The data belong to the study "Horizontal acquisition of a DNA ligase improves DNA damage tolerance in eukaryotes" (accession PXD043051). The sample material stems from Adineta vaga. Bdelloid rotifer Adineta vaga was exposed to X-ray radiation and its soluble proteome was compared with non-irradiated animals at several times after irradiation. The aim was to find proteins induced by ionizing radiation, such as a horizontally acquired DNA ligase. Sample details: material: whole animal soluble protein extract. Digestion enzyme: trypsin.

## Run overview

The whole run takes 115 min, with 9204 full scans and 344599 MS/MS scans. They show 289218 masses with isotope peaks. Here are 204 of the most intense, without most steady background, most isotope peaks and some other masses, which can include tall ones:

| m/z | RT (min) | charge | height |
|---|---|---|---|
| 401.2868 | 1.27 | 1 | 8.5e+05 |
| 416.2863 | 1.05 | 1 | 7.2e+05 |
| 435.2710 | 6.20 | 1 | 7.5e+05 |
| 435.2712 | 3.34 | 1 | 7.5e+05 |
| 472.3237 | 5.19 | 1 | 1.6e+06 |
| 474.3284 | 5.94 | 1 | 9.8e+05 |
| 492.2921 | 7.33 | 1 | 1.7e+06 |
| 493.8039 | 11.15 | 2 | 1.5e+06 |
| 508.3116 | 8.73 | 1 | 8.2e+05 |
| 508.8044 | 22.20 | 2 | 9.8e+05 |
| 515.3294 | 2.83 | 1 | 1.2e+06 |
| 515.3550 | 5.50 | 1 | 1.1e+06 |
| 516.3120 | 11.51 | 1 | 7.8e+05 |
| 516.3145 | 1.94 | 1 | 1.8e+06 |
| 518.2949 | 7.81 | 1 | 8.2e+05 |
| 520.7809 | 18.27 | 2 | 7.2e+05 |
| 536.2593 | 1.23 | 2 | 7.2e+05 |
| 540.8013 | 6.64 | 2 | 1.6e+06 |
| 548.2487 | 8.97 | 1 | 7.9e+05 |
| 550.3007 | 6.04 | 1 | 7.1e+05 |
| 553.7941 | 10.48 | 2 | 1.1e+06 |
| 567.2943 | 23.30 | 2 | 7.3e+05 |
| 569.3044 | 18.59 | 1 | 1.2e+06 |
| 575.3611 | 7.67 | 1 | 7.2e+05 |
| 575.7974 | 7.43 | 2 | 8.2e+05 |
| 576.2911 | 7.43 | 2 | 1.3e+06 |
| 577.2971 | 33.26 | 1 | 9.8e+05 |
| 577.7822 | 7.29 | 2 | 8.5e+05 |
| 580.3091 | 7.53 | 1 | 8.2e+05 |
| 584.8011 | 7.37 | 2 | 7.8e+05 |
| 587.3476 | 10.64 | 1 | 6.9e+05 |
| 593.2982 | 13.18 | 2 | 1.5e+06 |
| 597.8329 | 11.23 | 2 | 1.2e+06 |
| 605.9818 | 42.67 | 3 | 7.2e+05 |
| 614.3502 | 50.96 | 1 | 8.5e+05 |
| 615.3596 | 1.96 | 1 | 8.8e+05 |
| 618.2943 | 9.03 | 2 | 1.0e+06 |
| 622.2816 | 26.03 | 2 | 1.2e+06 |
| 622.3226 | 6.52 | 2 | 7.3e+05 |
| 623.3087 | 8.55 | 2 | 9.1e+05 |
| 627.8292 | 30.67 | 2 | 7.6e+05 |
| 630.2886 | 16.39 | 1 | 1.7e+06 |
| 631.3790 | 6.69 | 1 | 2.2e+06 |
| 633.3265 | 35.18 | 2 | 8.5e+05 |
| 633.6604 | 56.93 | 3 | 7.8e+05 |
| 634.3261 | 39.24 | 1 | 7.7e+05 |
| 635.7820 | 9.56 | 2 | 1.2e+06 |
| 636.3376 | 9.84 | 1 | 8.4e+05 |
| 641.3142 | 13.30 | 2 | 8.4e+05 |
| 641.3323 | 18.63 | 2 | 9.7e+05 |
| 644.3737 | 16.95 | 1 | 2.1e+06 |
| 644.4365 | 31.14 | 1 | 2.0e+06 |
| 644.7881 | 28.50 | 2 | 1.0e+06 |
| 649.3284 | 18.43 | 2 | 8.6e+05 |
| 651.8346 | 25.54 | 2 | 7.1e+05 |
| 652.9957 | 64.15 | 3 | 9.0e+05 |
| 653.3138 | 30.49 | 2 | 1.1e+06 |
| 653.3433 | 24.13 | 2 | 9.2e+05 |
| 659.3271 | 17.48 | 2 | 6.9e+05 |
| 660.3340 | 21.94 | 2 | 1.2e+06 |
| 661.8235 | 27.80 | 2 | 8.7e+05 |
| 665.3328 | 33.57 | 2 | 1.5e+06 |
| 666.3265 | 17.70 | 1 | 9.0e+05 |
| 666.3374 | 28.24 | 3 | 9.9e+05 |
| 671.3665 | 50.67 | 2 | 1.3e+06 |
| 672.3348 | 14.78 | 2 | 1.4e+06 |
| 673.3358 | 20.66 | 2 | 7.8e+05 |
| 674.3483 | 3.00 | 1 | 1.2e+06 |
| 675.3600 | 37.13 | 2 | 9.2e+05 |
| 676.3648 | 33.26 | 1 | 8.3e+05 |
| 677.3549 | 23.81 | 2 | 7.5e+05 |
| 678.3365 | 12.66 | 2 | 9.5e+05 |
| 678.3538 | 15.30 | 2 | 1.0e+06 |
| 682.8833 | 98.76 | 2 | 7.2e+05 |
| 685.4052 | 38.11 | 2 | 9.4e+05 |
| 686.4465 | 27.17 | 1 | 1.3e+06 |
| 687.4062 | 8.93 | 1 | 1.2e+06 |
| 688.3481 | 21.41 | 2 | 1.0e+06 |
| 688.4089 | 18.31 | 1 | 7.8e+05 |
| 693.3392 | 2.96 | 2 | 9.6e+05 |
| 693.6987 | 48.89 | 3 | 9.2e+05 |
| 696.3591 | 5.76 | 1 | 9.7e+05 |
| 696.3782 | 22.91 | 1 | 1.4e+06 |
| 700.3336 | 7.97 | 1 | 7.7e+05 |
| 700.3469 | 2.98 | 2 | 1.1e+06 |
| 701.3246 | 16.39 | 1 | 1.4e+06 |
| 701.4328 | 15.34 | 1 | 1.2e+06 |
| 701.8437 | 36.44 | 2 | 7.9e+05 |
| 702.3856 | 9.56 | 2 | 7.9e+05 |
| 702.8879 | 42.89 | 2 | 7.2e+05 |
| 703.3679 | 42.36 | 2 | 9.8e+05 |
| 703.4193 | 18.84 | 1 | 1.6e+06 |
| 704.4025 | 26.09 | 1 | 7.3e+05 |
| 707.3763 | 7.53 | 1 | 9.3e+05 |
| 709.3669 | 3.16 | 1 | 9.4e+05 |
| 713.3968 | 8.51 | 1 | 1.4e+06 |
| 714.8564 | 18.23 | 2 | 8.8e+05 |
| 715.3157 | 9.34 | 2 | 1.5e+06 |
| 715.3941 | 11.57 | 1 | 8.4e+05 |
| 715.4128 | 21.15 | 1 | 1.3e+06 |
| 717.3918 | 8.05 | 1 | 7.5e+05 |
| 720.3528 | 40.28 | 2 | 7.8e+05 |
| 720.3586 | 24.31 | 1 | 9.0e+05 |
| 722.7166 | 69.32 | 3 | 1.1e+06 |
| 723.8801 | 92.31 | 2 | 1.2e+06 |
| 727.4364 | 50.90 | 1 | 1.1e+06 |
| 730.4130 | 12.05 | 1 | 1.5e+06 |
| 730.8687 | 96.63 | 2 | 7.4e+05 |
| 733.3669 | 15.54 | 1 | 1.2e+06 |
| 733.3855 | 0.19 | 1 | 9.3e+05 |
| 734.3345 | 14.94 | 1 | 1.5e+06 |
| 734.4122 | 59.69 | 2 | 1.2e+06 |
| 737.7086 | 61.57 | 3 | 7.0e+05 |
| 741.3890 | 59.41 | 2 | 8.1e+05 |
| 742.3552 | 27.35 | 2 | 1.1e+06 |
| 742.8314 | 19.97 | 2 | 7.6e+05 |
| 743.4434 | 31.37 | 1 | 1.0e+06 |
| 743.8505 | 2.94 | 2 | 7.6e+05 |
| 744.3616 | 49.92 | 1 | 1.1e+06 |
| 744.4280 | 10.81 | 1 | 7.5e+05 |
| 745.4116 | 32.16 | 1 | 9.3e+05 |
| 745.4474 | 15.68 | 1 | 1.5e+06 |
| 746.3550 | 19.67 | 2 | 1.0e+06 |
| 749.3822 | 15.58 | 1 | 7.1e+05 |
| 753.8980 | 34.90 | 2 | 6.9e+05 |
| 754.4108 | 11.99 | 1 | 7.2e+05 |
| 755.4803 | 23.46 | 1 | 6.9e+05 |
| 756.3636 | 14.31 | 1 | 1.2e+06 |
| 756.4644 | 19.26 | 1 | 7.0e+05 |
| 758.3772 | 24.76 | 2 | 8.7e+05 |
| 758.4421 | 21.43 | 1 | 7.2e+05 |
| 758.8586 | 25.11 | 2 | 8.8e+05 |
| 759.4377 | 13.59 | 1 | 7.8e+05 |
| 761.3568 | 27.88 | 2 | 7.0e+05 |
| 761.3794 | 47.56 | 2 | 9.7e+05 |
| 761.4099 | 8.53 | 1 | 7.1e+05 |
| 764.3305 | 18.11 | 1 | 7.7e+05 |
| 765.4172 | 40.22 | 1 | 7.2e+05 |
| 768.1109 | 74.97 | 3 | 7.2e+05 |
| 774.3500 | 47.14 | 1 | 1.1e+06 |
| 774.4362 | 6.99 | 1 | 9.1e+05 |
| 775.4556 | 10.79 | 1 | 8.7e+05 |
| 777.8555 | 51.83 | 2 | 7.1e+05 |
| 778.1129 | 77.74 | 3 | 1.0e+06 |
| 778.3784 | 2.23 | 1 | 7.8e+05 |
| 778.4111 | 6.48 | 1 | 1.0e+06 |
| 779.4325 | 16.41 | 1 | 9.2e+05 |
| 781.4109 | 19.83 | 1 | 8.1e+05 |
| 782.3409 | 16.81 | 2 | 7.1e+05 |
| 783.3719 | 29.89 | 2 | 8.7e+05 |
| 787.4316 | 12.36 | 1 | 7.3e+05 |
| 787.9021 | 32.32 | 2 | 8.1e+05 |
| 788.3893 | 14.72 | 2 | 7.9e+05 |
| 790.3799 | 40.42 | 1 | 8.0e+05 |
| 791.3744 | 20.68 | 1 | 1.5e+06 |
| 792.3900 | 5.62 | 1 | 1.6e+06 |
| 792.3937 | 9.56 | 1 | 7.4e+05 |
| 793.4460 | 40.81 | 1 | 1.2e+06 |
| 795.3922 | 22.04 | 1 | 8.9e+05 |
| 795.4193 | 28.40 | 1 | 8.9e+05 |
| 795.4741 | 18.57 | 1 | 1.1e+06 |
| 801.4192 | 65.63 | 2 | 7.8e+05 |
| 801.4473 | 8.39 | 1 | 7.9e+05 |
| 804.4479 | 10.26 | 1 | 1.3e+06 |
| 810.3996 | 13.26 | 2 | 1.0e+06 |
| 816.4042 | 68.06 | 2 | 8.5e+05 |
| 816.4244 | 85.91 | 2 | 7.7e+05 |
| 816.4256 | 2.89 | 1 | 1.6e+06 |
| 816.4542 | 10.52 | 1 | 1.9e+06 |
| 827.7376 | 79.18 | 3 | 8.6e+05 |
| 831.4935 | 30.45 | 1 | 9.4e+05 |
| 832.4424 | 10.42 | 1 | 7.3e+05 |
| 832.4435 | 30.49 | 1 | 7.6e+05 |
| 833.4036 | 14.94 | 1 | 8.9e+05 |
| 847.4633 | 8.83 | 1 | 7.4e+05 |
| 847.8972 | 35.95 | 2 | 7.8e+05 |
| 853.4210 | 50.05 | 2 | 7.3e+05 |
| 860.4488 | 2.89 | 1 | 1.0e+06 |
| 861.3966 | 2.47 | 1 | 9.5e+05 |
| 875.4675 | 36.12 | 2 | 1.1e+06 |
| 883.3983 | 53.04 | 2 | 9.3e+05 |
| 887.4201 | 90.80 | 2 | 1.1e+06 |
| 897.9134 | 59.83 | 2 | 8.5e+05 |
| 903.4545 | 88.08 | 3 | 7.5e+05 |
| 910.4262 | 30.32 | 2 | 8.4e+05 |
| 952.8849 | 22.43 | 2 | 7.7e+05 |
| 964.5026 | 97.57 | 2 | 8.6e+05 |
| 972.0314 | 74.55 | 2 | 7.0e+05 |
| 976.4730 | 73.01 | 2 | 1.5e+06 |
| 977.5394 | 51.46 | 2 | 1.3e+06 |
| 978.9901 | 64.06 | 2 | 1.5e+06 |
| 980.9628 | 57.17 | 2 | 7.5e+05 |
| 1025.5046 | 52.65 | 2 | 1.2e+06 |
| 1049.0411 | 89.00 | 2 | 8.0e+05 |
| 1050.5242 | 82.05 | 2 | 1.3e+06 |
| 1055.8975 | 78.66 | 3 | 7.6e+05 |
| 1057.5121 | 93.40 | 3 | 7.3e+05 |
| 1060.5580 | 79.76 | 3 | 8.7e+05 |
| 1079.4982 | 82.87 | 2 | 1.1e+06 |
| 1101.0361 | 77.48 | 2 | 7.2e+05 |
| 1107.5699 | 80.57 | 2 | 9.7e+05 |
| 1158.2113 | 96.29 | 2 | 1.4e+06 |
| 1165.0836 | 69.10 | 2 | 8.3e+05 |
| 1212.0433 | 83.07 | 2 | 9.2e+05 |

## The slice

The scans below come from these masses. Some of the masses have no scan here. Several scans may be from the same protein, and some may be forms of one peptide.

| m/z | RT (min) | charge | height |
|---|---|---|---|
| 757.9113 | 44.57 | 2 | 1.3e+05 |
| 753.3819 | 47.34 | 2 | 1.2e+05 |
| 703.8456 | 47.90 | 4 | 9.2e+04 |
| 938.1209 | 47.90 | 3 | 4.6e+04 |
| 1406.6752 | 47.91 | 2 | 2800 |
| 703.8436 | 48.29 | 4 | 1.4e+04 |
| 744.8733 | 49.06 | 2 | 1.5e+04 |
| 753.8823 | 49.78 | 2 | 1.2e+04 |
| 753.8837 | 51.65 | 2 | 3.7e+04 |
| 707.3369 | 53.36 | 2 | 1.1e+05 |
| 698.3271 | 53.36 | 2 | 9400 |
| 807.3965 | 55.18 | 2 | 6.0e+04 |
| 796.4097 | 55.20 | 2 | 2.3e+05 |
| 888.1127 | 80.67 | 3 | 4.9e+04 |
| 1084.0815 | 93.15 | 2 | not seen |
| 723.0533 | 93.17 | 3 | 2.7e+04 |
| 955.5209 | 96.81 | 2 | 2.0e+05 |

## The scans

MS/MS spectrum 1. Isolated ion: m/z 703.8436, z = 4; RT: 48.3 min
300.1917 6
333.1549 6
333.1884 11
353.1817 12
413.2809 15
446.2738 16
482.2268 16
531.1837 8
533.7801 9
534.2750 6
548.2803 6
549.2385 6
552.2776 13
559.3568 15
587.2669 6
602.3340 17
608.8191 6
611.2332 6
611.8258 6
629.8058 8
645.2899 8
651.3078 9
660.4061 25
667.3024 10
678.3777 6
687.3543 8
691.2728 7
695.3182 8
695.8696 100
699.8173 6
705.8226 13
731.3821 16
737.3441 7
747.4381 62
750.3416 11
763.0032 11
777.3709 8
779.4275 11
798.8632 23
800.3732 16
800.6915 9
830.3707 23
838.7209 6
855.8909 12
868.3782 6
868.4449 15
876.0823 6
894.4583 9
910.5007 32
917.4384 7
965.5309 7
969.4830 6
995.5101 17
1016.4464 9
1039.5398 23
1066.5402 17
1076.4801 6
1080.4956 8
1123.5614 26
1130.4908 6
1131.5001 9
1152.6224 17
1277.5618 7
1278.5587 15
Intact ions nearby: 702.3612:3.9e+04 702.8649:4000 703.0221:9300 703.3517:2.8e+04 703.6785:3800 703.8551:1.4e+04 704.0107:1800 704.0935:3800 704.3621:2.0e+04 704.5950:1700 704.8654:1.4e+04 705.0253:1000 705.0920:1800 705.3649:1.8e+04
Best match: SVIILHAC[+57.0215]AHNPTGC[+57.0215]DPTHEQWIR (99%)
Ion assignments:
300.1917 → b3
413.2809 → b4
533.7801 → y8++
602.3340 → y4
608.8191 → b11++
699.8173 → y11++
731.3821 → y5
750.3416 → y12++
763.0032 → y19+++
798.8632 → y13++
800.6915 → y20+++
855.8909 → y14++
868.4449 → y6
876.0823 → y22+++
965.5309 → b9
969.4830 → y7
1066.5402 → y8

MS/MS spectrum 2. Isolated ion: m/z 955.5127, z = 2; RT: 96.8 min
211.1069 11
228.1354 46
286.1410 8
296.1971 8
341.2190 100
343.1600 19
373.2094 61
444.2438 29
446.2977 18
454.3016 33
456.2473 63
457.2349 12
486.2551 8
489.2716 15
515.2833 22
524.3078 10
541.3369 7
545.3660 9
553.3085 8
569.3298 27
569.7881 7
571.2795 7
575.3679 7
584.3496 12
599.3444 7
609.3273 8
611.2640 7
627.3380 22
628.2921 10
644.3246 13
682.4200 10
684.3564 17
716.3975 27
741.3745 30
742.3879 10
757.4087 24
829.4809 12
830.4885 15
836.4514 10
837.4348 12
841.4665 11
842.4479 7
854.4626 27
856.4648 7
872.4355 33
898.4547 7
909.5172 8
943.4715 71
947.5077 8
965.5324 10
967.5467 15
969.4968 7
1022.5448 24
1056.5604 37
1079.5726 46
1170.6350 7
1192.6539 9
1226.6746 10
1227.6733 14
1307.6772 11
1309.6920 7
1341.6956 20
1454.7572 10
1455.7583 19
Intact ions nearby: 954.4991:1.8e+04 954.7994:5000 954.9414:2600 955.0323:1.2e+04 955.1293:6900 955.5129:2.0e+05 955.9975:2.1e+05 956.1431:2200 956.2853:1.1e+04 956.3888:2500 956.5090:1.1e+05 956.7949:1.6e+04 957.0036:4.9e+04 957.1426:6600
Best match: LNLDIDGLIADLEAAPEK (99%)
Ion assignments:
211.1069 → b2-NH3
228.1354 → b2
286.1410 → internal IDG
341.2190 → b3
343.1600 → internal NLD
373.2094 → y3
444.2438 → y4
456.2473 → b4
515.2833 → y5
541.3369 → a5
569.3298 → b5
644.3246 → y6
684.3564 → b6
741.3745 → b7
757.4087 → y7
836.4514 → b8-H2O
837.4348 → b8-NH3
854.4626 → b8
872.4355 → y8
943.4715 → y9
967.5467 → b9
1056.5604 → y10
1226.6746 → y12
1227.6733 → y12 isotope
1341.6956 → y13
1454.7572 → y14
Apparently also in the isolation window: NILIFDLGGGTFDVSVLK [z=2] - y4 446.2977, b4 454.3016, y5 545.3660, b6 716.3975, b7 829.4809, y9 965.5324, y11 1079.5726, y12 1192.6539, y13 1307.6772

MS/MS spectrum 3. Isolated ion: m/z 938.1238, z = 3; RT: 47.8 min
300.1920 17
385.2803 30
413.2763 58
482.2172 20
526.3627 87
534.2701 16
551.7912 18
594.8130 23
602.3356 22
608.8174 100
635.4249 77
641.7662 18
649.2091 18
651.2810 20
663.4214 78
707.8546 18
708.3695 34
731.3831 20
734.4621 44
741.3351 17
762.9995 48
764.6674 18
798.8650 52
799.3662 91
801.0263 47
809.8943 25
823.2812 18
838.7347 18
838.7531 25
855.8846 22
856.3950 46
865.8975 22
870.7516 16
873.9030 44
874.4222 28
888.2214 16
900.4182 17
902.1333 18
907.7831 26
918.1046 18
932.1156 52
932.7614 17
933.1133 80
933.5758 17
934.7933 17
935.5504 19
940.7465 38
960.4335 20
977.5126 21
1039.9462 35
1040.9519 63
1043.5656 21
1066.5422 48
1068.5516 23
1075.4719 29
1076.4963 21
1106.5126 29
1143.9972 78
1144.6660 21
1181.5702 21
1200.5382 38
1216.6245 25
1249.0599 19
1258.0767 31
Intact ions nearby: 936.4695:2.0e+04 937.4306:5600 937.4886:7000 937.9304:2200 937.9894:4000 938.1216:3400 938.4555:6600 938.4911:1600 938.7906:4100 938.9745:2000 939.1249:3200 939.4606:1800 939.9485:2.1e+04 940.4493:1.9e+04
Same neutral mass as scan 1, at another charge. Shared peaks include that scan's b3, b4, b11++, y4, y5, y8, y13++ and y14++.
Best match: SVIILHAC[+57.0215]AHNPTGC[+57.0215]DPTHEQWIR (99%)
Ion assignments:
300.1920 → b3
385.2803 → a4
413.2763 → b4
482.2172 → internal LHAC[+57.0215]
526.3627 → b5
551.7912 → b10++
602.3356 → y4
608.8174 → b11++
635.4249 → a6
663.4214 → b6
731.3831 → y5
734.4621 → b7
741.3351 → y12-H2O++
798.8650 → y13++
799.3662 → y13++ isotope
855.8846 → y14++
873.9030 → b16++
932.1156 → precursor-H2O+++
1039.9462 → y17++
1066.5422 → y8
1075.4719 → y18++
1143.9972 → y19++
1181.5702 → y9
1200.5382 → y20++
1216.6245 → b11

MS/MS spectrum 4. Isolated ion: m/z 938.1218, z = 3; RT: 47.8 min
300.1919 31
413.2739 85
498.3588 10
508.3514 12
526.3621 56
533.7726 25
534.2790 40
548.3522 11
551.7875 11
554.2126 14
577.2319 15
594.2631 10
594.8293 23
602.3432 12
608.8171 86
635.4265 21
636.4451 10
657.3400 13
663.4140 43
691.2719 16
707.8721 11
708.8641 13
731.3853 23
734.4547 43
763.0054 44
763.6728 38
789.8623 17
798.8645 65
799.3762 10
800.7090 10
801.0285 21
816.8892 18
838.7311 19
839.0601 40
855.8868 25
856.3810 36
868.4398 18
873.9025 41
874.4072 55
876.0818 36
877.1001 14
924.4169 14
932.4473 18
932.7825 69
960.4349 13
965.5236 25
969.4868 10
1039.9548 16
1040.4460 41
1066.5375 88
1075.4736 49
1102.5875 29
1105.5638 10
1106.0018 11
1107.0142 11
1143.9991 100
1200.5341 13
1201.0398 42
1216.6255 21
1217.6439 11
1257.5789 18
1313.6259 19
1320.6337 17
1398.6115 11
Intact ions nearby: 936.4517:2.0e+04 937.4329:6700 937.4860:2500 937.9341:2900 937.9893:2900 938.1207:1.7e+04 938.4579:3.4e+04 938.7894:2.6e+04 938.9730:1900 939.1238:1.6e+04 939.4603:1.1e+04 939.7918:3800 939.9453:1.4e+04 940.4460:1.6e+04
Same neutral mass as scan 1, at another charge and at about the same time. Shared peaks include scan 1's y5, y6, y7, y8, y8++, y13++, y14++ and y22+++.
Best match: SVIILHAC[+57.0215]AHNPTGC[+57.0215]DPTHEQWIR (99%)
Ion assignments:
300.1919 → b3
413.2739 → b4
508.3514 → b5-H2O
526.3621 → b5
533.7726 → y8++
551.7875 → b10++
602.3432 → y4
608.8171 → b11++
635.4265 → a6
657.3400 → b12++
663.4140 → b6
707.8721 → b13++
731.3853 → y5
734.4547 → b7
789.8623 → y13-H2O++
798.8645 → y13++
855.8868 → y14++
856.3810 → y14++ isotope
868.4398 → y6
873.9025 → b16++
874.4072 → b16++ isotope
876.0818 → y22+++
924.4169 → y15++
932.4473 → precursor-NH3+++
965.5236 → b9
969.4868 → y7
1039.9548 → y17++
1066.5375 → y8
1075.4736 → y18++
1102.5875 → b10
1106.0018 → b20++
1143.9991 → y19++
1200.5341 → y20++
1216.6255 → b11
1313.6259 → y22++
1398.6115 → y11

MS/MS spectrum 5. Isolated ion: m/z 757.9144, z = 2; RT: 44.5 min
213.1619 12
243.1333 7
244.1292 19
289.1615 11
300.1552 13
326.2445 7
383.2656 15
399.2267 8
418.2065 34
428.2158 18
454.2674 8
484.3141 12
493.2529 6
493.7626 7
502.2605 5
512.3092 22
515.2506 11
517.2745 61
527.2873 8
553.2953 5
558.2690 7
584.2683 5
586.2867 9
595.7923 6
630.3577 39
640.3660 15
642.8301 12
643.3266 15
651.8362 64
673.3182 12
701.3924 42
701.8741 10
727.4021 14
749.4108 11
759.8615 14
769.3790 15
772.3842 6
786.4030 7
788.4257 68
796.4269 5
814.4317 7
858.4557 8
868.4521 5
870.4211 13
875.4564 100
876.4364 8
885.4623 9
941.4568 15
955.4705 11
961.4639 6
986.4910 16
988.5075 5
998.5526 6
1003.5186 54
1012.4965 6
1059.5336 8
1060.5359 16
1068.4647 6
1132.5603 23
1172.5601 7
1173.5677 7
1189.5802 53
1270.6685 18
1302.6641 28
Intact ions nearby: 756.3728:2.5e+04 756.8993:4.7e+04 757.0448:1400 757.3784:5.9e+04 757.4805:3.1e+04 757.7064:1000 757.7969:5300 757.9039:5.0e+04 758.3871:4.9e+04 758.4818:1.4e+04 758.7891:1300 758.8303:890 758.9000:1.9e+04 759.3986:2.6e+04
Best match: LVLGEQSSAIVENR (99%)
Ion assignments:
213.1619 → b2
289.1615 → y2
300.1552 → internal LGE
326.2445 → b3
383.2656 → b4
399.2267 → internal VLGE
418.2065 → y3
428.2158 → internal LGEQ
484.3141 → a5
493.2529 → y9-H2O++
502.2605 → y9++
512.3092 → b5
517.2745 → y4
558.2690 → y10-NH3++
586.2867 → y11-H2O++
630.3577 → y5
640.3660 → b6
642.8301 → y12-H2O++
643.3266 → y12-NH3++
651.8362 → y12++
701.3924 → y6
727.4021 → b7
788.4257 → y7
796.4269 → b8-H2O
814.4317 → b8
875.4564 → y8
885.4623 → b9
986.4910 → y9-NH3
998.5526 → b10
1003.5186 → y9
1132.5603 → y10
1172.5601 → y11-NH3
1173.5677 → y11-NH3 isotope
1189.5802 → y11
1302.6641 → y12

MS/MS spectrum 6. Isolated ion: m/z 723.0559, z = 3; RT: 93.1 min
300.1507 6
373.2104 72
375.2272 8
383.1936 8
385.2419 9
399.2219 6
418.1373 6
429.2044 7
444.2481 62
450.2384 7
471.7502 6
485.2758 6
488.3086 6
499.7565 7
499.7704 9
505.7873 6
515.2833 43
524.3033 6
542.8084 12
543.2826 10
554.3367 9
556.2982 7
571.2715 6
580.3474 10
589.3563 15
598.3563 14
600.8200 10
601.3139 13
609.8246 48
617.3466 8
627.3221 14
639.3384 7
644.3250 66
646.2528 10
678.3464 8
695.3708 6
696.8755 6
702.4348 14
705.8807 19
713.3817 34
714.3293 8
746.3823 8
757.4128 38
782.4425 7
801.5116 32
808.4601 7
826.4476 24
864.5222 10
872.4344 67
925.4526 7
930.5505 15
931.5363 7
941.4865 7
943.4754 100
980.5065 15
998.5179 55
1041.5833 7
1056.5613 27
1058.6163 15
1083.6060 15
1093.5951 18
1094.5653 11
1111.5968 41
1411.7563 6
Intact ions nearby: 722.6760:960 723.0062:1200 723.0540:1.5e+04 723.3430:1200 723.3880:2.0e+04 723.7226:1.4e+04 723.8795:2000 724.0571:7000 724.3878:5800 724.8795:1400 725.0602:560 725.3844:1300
Relative to scan 2, this peptide measures about 257.14 Da heavier. The peaks in common include scan 2's y3, y4, y5, y6, y7, y8, y9 and y10. Moved by the same mass: that scan's b2 to 485.2758 (b4 here), b3 to 598.3563 (b5 here), b4 to 713.3817 (b6 here), b6 to 941.4865 (b8 here), b7 to 998.5179 (b9 here).
Best match: EKLNLDIDGLIADLEAAPEK (99%)
Ion assignments:
373.2104 → y3
399.2219 → internal IDGL
444.2481 → y4
485.2758 → b4
499.7565 → b9++
515.2833 → y5
556.2982 → b10++
580.3474 → b5-H2O
598.3563 → b5
644.3250 → y6
695.3708 → b6-H2O
696.8755 → b13-H2O++
705.8807 → b13++
713.3817 → b6
757.4128 → y7
808.4601 → b7-H2O
872.4344 → y8
925.4526 → y9-H2O
941.4865 → b8
943.4754 → y9
980.5065 → b9-H2O
998.5179 → b9
1056.5613 → y10
1083.6060 → a10
1093.5951 → b10-H2O
1094.5653 → b10-NH3
1111.5968 → b10
Apparently also in the isolation window: DIC[+57.0215]QEVLTLLDK [z=2] - y3 375.2272, y4 488.3086, y5 589.3563, b5 646.2528, y7 801.5116, y8 930.5505, y9 1058.6163

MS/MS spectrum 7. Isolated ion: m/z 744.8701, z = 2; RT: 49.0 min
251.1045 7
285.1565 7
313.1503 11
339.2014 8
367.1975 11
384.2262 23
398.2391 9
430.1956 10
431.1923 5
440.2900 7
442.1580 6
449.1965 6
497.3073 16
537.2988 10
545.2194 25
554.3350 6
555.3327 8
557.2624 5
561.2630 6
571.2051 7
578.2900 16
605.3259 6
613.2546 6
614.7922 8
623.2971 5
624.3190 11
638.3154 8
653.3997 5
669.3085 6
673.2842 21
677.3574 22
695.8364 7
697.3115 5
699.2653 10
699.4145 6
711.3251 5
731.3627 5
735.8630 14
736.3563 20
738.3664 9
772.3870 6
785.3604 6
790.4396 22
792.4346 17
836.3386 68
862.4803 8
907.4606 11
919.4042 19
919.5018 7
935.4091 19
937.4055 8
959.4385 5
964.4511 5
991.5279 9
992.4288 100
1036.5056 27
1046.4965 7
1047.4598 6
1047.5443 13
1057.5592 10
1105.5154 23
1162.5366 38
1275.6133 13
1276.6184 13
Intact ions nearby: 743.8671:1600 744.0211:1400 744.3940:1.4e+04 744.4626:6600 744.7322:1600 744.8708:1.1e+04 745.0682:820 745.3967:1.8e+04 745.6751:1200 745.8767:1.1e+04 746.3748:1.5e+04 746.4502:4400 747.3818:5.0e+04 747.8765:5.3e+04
Best match: VNLGIGVYQDEN[-17.0265]GK (70%)
Ion assignments:
285.1565 → internal NLG
367.1975 → b4-NH3
384.2262 → b4
398.2391 → internal NLGI
430.1956 → y4
497.3073 → b5
537.2988 → b6-NH3
545.2194 → y5
554.3350 → b6
638.3154 → y12++
653.3997 → b7
673.2842 → y6
735.8630 → precursor-H2O++
736.3563 → precursor-NH3++
836.3386 → y7
935.4091 → y8
992.4288 → y9
1105.5154 → y10
1162.5366 → y11
1275.6133 → y12
1276.6184 → y12 isotope

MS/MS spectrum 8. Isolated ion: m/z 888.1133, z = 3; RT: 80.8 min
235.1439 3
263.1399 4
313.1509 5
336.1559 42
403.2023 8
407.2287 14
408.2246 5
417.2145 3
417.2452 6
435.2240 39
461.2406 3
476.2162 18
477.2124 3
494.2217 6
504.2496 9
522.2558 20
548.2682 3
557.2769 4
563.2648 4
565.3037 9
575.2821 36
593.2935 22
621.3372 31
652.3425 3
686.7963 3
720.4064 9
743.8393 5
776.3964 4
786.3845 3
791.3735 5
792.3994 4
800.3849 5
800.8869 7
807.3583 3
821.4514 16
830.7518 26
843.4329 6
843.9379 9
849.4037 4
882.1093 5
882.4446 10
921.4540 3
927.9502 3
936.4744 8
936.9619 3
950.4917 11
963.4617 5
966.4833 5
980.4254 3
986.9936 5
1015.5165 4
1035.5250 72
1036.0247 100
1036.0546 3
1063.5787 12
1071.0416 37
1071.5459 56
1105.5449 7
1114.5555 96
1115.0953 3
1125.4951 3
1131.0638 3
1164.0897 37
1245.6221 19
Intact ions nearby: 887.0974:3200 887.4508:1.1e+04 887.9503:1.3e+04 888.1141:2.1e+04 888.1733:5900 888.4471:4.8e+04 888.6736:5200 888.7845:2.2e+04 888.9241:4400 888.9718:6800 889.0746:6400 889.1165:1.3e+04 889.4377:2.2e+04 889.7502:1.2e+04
Best match: TAYVSAPTWGNHDSILQTVGFE[+14.0157]VR (80%); alternatively TAYVSAPTWGNHDSILQTVGFEVR[+14.0157] (5%)
Ion assignments (best match):
235.1439 → internal YV-CO
263.1399 → internal YV
336.1559 → b3
407.2287 → a4
417.2145 → b4-H2O
417.2452 → y3
435.2240 → b4
504.2496 → b5-H2O
522.2558 → b5
575.2821 → b6-H2O
593.2935 → b6
621.3372 → y5
720.4064 → y6
776.3964 → y21+++
821.4514 → y7
830.7518 → y22+++
843.4329 → y15++
843.9379 → y15++ isotope
882.1093 → precursor-H2O+++
882.4446 → precursor-NH3+++
936.4744 → y16++
963.4617 → b18-NH3++
986.9936 → y17++
1035.5250 → y18++
1036.0247 → y18++ isotope
1071.0416 → y19++
1071.5459 → y19++ isotope
1105.5449 → y20-H2O++
1114.5555 → y20++
1164.0897 → y21++
1245.6221 → y22++

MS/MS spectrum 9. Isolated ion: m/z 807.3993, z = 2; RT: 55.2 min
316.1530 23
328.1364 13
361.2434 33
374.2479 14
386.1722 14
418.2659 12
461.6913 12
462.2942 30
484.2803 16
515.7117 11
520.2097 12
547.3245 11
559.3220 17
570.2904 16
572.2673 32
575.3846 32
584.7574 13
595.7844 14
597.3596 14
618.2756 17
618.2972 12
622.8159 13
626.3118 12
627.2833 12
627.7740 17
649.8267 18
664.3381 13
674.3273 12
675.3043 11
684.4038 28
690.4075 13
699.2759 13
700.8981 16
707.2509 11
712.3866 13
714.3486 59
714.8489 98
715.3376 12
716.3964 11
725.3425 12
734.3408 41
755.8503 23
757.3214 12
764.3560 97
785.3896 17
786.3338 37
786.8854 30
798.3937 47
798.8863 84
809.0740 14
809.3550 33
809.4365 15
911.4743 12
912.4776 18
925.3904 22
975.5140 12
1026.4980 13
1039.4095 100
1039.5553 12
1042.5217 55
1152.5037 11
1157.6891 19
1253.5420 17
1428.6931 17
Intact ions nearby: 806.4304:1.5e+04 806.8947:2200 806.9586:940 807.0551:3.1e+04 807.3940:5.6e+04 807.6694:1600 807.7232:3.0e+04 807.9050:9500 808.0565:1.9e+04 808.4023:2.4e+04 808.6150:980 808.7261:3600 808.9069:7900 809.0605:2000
Best match: SVEQQMAQDLTLTK, carrying a sodium ion in place of a proton (+21.982 Da) at an undetermined site (90%)
Ion assignments:
316.1530 → b3
361.2434 → y3
462.2942 → y4
572.2673 → b5
575.3846 → y5
649.8267 → y11++
712.3866 → y6
714.3486 → y12++
714.8489 → y12++ isotope
757.3214 → b7-NH3
798.3937 → precursor-H2O++
798.8863 → precursor-NH3++
911.4743 → y8
1039.4095 → b9
1042.5217 → y9
1152.5037 → b10
1253.5420 → b11

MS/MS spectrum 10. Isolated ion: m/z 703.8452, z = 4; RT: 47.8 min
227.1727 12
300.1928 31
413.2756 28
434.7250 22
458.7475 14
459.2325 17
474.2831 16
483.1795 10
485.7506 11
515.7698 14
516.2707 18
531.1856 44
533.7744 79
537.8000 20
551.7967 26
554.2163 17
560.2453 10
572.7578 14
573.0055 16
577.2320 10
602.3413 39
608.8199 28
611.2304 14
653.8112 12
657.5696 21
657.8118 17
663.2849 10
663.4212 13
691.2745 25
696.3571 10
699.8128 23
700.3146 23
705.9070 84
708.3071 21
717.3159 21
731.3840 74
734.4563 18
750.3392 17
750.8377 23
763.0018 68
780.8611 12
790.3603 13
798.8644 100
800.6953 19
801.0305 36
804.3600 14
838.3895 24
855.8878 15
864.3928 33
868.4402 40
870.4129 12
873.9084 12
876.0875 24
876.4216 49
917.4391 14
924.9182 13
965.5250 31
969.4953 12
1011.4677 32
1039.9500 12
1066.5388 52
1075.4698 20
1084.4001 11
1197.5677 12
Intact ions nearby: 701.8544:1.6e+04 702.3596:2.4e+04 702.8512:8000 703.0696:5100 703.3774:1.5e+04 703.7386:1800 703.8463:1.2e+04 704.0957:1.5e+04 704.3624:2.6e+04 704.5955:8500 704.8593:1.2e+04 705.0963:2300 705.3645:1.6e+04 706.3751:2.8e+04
The same neutral mass as scan 3, at another charge and at about the same time. Recurring here: scan 3's b16++, y4, y5, y8, y13++, y14++, y17++ and y18++.
Best match: SVIILHAC[+57.0215]AHNPTGC[+57.0215]DPTHEQWIR (99%)
Ion assignments:
300.1928 → b3
413.2756 → b4
434.7250 → y6++
474.2831 → y3
483.1795 → internal C[+57.0215]AHN
531.1856 → internal PTGC[+57.0215]D
533.7744 → y8++
551.7967 → b10++
602.3413 → y4
608.8199 → b11++
663.4212 → b6
699.8128 → y11++
700.3146 → y11++ isotope
717.3159 → y18+++
731.3840 → y5
734.4563 → b7
750.3392 → y12++
750.8377 → y12++ isotope
763.0018 → y19+++
790.3603 → y13-NH3++
798.8644 → y13++
800.6953 → y20+++
801.0305 → y20+++ isotope
838.3895 → y21+++
855.8878 → y14++
868.4402 → y6
873.9084 → b16++
876.0875 → y22+++
876.4216 → y22+++ isotope
965.5250 → b9
969.4953 → y7
1039.9500 → y17++
1066.5388 → y8
1075.4698 → y18++

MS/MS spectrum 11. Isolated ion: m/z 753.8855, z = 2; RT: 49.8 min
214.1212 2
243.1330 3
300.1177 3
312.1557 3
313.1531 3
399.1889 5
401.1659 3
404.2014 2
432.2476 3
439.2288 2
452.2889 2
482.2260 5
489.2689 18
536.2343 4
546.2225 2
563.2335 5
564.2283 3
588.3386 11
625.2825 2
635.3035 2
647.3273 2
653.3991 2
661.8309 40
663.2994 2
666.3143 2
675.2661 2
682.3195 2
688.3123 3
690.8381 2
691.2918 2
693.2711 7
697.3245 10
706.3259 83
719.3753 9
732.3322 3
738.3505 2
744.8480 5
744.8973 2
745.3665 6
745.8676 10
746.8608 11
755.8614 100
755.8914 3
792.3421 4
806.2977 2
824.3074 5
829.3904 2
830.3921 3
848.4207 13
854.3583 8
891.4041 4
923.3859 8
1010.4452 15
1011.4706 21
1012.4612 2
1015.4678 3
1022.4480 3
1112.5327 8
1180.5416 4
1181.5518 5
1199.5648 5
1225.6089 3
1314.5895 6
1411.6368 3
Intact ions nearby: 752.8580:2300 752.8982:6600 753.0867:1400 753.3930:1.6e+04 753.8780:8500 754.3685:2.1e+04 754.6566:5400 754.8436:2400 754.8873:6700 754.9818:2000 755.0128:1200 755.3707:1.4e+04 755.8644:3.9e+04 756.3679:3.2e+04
Best match: unidentified

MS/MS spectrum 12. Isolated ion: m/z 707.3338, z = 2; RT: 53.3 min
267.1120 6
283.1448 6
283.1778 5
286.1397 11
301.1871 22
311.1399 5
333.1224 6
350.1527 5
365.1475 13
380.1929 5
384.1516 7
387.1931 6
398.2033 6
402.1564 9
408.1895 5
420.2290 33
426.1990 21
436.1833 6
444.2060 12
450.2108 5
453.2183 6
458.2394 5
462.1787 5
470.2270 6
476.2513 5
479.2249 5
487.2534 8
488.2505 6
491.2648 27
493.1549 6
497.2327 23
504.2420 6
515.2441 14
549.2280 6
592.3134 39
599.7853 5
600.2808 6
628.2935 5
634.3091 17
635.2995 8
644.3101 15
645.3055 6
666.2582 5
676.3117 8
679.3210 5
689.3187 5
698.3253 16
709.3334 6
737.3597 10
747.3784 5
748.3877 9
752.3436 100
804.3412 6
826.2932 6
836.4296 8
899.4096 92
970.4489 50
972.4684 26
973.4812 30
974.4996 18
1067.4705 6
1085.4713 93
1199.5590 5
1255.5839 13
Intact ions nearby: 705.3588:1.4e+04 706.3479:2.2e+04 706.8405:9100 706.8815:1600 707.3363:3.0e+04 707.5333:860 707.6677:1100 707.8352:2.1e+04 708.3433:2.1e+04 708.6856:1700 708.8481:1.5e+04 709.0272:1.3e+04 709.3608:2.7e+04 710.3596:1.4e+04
Best match: GTGLDAFC[+57.0215]TAC[+57.0215]LK (99%)
Ion assignments:
286.1397 → internal GLD
333.1224 → internal C[+57.0215]TA
420.2290 → y3
426.1990 → b5-H2O
444.2060 → b5
450.2108 → y7++
487.2534 → a6
491.2648 → y4
493.1549 → internal C[+57.0215]TAC[+57.0215]
497.2327 → b6-H2O
515.2441 → b6
592.3134 → y5
599.7853 → y10++
628.2935 → y11++
644.3101 → b7-H2O
698.3253 → precursor-H2O++
752.3436 → y6
804.3412 → b8-H2O
899.4096 → y7
970.4489 → y8
1067.4705 → y9-H2O
1085.4713 → y9
1255.5839 → y11

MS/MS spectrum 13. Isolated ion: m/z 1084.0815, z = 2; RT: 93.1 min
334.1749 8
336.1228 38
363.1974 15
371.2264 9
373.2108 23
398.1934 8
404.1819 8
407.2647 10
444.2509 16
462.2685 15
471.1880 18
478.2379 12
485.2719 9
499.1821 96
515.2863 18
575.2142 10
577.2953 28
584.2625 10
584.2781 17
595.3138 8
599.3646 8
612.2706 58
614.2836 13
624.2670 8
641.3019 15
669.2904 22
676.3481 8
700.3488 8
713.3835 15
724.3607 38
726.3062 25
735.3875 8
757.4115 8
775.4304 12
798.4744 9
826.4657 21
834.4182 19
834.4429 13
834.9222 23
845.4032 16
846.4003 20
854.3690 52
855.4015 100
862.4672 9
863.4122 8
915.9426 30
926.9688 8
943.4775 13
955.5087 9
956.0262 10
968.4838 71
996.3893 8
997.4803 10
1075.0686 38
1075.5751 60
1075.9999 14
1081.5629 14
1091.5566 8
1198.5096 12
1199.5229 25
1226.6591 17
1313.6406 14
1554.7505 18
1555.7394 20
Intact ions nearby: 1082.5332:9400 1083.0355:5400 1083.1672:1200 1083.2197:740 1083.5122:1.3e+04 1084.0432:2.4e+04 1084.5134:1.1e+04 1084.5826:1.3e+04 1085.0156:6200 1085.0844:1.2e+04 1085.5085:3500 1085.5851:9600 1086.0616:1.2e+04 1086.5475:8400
The same neutral mass as scan 6, at another charge and at about the same time. The peaks in common include scan 6's b4, b6, y3, y4, y5, y7 and y9.
Best match: EKLNLDIDGLIADLEAAPEK (99%)
Ion assignments:
371.2264 → b3
373.2108 → y3
444.2509 → y4
485.2719 → b4
515.2863 → y5
713.3835 → b6
757.4115 → y7
798.4744 → a7
826.4657 → b7
855.4015 → y8-NH3
862.4672 → b16++
943.4775 → y9
955.5087 → y18++
1075.0686 → precursor-H2O++
1075.5751 → precursor-NH3++
1226.6591 → y12
Apparently also in the isolation window: DGYYIGGQC[+57.0215]AIIMFDVTSR [z=2] - y3 363.1974, y4 462.2685, b4 499.1821, y5 577.2953, b5 612.2706, b6 669.2904, y6 724.3607, b7 726.3062, b8 854.3690, y8 968.4838, y14 1554.7505

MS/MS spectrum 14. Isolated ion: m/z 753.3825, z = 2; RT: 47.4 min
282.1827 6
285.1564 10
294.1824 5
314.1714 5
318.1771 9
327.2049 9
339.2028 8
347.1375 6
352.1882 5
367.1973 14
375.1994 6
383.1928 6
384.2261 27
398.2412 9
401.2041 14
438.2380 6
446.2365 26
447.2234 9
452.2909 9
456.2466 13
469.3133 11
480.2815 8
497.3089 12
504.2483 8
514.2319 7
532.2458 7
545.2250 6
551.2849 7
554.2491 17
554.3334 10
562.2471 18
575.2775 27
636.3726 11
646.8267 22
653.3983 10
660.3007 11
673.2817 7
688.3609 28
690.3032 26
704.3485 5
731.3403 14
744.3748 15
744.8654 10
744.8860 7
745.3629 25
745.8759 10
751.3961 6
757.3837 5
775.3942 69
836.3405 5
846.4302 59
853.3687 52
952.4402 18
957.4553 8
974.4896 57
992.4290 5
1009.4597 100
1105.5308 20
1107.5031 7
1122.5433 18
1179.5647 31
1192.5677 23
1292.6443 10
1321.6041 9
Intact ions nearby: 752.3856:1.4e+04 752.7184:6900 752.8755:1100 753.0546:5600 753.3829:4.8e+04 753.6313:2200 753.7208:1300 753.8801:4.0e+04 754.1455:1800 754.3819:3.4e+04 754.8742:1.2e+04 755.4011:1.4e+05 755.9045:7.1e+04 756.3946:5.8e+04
Best match: VNLGIGVYQDENGK (99%)
Ion assignments:
285.1564 → internal NLG
318.1771 → y3
327.2049 → b3
367.1973 → b4-NH3
384.2261 → b4
398.2412 → internal NLGI
447.2234 → y4
469.3133 → a5
480.2815 → b5-NH3
497.3089 → b5
545.2250 → y5-NH3
554.3334 → b6
562.2471 → y5
636.3726 → b7-NH3
646.8267 → y12++
653.3983 → b7
673.2817 → y6-NH3
690.3032 → y6
744.3748 → precursor-H2O++
744.8654 → precursor-NH3++
836.3405 → y7-NH3
853.3687 → y7
952.4402 → y8
992.4290 → y9-NH3
1009.4597 → y9
1122.5433 → y10
1179.5647 → y11
1292.6443 → y12
Apparently also in the isolation window: ALESMQASLEAEAR [z=2] - b3 314.1714, y3 375.1994, b4 401.2041, y4 446.2365, b5 532.2458, y5 575.2775, b6 660.3007, y6 688.3609, b7 731.3403, y7 775.3942, y8 846.4302, y9 974.4896, y10 1105.5308, y11 1192.5677, y12 1321.6041

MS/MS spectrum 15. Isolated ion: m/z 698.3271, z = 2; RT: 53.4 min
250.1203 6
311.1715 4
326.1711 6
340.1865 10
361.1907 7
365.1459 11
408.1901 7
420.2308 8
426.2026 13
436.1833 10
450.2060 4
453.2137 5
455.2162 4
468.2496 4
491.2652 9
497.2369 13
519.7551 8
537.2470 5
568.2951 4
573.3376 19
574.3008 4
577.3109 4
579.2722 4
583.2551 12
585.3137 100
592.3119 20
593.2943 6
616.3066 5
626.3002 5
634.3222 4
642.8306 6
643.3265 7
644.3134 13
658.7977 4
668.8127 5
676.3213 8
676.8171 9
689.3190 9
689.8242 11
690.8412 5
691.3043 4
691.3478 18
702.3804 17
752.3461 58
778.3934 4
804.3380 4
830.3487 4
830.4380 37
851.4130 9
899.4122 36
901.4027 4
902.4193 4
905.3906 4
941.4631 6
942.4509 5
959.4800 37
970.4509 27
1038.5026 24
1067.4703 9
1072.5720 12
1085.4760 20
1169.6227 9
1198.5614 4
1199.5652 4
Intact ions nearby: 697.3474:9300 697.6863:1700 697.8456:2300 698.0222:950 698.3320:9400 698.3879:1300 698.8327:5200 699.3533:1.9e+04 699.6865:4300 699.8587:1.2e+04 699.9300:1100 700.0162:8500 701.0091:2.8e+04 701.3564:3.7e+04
Compared with scan 12, the neutral mass is about 18.01 Da lighter. The peaks in common include scan 12's y3, y4, y5, y6, y7, y7++, y8 and y9. Moved by the same mass: that scan's b5 to 426.2026, b6 to 497.2369.
Best match: GT[-18.0106]GLDAFC[+57.0215]TAC[+57.0215]LK (85%)
Ion assignments:
311.1715 → b4
408.1901 → b5-H2O
420.2308 → y3
426.2026 → b5
450.2060 → y7++
491.2652 → y4
497.2369 → b6
574.3008 → y5-H2O
592.3119 → y5
616.3066 → a7
626.3002 → b7-H2O
644.3134 → b7
689.3190 → precursor-H2O++
689.8242 → precursor-H2O++ isotope
752.3461 → y6
804.3380 → b8
899.4122 → y7
905.3906 → b9
970.4509 → y8
1067.4703 → y9-H2O
1085.4760 → y9
1198.5614 → y10
1199.5652 → y10 isotope

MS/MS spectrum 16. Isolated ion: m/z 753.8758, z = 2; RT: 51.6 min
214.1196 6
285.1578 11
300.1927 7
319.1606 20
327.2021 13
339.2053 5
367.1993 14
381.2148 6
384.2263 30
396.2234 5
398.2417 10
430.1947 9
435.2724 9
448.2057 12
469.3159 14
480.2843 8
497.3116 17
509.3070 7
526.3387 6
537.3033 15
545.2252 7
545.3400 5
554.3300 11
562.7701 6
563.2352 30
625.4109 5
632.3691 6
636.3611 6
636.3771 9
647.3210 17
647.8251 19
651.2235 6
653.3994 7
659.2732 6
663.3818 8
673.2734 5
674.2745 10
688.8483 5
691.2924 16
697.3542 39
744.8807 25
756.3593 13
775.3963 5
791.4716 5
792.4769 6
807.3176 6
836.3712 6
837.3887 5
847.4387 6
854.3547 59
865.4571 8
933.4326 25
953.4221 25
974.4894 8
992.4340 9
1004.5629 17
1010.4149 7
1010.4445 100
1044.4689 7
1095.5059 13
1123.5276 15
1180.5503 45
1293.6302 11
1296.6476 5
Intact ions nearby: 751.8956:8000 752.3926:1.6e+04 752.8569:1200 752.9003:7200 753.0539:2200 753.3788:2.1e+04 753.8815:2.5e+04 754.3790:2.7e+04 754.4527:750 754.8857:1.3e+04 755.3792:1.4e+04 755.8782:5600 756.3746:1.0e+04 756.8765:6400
Against scan 14, the neutral mass is about 0.99 Da heavier. Recurring here: that scan's b3, b4, b5, b6 and b7. Shifted by that mass: that scan's y3 to 319.1606, y4 to 448.2057, y5 to 563.2352, y6 to 691.2924, y7 to 854.3547.
Best match: VNLGIGVYQDEN[+0.9840]GK (95%)
Ion assignments:
214.1196 → b2
285.1578 → internal NLG
319.1606 → y3
327.2021 → b3
367.1993 → b4-NH3
384.2263 → b4
398.2417 → internal NLGI
430.1947 → y4-H2O
448.2057 → y4
469.3159 → a5
480.2843 → b5-NH3
497.3116 → b5
526.3387 → a6
537.3033 → b6-NH3
545.2252 → y5-H2O
554.3300 → b6
563.2352 → y5
636.3771 → b7-NH3
647.3210 → y12++
647.8251 → y12++ isotope
653.3994 → b7
673.2734 → y6-H2O
674.2745 → y6-NH3
691.2924 → y6
744.8807 → precursor-H2O++
854.3547 → y7
953.4221 → y8
992.4340 → y9-H2O
1010.4445 → y9
1123.5276 → y10
1180.5503 → y11
1293.6302 → y12

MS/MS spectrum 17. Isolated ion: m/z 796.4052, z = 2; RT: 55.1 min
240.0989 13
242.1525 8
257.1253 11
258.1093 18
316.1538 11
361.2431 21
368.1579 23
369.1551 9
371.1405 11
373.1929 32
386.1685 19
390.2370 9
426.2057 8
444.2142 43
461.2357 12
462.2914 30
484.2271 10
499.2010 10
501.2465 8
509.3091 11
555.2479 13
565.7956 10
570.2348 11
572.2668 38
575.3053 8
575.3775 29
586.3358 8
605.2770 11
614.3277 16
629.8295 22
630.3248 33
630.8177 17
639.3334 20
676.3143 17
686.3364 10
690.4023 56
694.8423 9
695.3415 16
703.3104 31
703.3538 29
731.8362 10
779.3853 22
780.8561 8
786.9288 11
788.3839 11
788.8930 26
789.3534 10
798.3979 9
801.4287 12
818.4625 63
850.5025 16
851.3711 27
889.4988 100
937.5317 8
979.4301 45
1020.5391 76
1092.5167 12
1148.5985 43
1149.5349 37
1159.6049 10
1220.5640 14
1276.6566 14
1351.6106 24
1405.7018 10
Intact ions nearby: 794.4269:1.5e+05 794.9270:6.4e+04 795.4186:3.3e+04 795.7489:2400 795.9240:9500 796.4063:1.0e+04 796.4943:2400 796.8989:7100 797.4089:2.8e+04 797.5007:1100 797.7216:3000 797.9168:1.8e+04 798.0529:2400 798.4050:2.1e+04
Against scan 9, the neutral mass is about 21.99 Da lighter. Recurring here: scan 9's b3, b5, y3, y4 and y5. Shifted by that mass, divided by the ion's charge: scan 9's y6 to 690.4023, y8 to 889.4988, y9 to 1020.5391, y12++ to 703.3538.
Best match: SVEQQMAQDLTLTK (99%)
Ion assignments:
240.0989 → internal EQ-H2O
257.1253 → internal QQ
258.1093 → internal EQ
316.1538 → b3
361.2431 → y3
368.1579 → internal EQQ-H2O
386.1685 → internal EQQ
444.2142 → b4
462.2914 → y4
565.7956 → y10-H2O++
572.2668 → b5
575.3775 → y5
629.8295 → y11-H2O++
630.3248 → y11-NH3++
690.4023 → y6
694.8423 → y12-NH3++
695.3415 → y12-NH3++ isotope
703.3104 → b6
703.3538 → y12++
801.4287 → y7-NH3
818.4625 → y7
889.4988 → y8
1020.5391 → y9
1148.5985 → y10
1276.6566 → y11
1405.7018 → y12

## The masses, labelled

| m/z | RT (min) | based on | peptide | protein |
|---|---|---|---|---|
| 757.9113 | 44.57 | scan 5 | LVLGEQSSAIVENR | a variant or close relative of Aspartate aminotransferase (A0A819Y1G5) |
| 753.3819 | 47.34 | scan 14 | VNLGIGVYQDENGK | Aspartate aminotransferase (A0A819Y1G5) |
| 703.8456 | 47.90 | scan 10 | SVIILHAC[+57.0215]AHNPTGC[+57.0215]DPTHEQWIR | Aspartate aminotransferase (A0A819Y1G5) |
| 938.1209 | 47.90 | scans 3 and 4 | SVIILHAC[+57.0215]AHNPTGC[+57.0215]DPTHEQWIR | Aspartate aminotransferase (A0A819Y1G5) |
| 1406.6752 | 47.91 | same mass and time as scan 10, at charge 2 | SVIILHAC[+57.0215]AHNPTGC[+57.0215]DPTHEQWIR | Aspartate aminotransferase (A0A819Y1G5) |
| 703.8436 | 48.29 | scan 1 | SVIILHAC[+57.0215]AHNPTGC[+57.0215]DPTHEQWIR | Aspartate aminotransferase (A0A819Y1G5) |
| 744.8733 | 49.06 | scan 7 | VNLGIGVYQDEN[-17.0265]GK (uncertain) | Aspartate aminotransferase (A0A819Y1G5), if the peptide is right |
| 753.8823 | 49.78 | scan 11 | unassigned | - |
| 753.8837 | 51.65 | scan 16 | VNLGIGVYQDEN[+0.9840]GK | Aspartate aminotransferase (A0A819Y1G5) |
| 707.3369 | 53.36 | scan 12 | GTGLDAFC[+57.0215]TAC[+57.0215]LK | Aspartate aminotransferase (A0A819Y1G5) |
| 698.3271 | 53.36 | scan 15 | GT[-18.0106]GLDAFC[+57.0215]TAC[+57.0215]LK | Aspartate aminotransferase (A0A819Y1G5) |
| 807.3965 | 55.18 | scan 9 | SVEQQMAQDLTLTK and a sodium ion in place of a proton (+21.982 Da), position not fixed by the fragments | Aspartate aminotransferase (A0A819Y1G5) |
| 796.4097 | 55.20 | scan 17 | SVEQQMAQDLTLTK | Aspartate aminotransferase (A0A819Y1G5) |
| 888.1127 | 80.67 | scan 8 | TAYVSAPTWGNHDSILQTVGFE[+14.0157]VR (site uncertain) | Aspartate aminotransferase (A0A819Y1G5) |
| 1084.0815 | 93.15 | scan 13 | EKLNLDIDGLIADLEAAPEK | Aspartate aminotransferase (A0A819Y1G5) |
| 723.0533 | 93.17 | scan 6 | EKLNLDIDGLIADLEAAPEK | Aspartate aminotransferase (A0A819Y1G5) |
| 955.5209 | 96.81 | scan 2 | LNLDIDGLIADLEAAPEK | Aspartate aminotransferase (A0A819Y1G5) |

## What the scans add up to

- Scans 1, 2, 3, 4, 5, 6, 8, 9, 10, 12, 13, 14, 15, 16 and 17: 8 peptides of Aspartate aminotransferase (OKA104_LOCUS37873, A0A819Y1G5, Adineta steineri) or of its close relatives. Scan 7 may belong here too.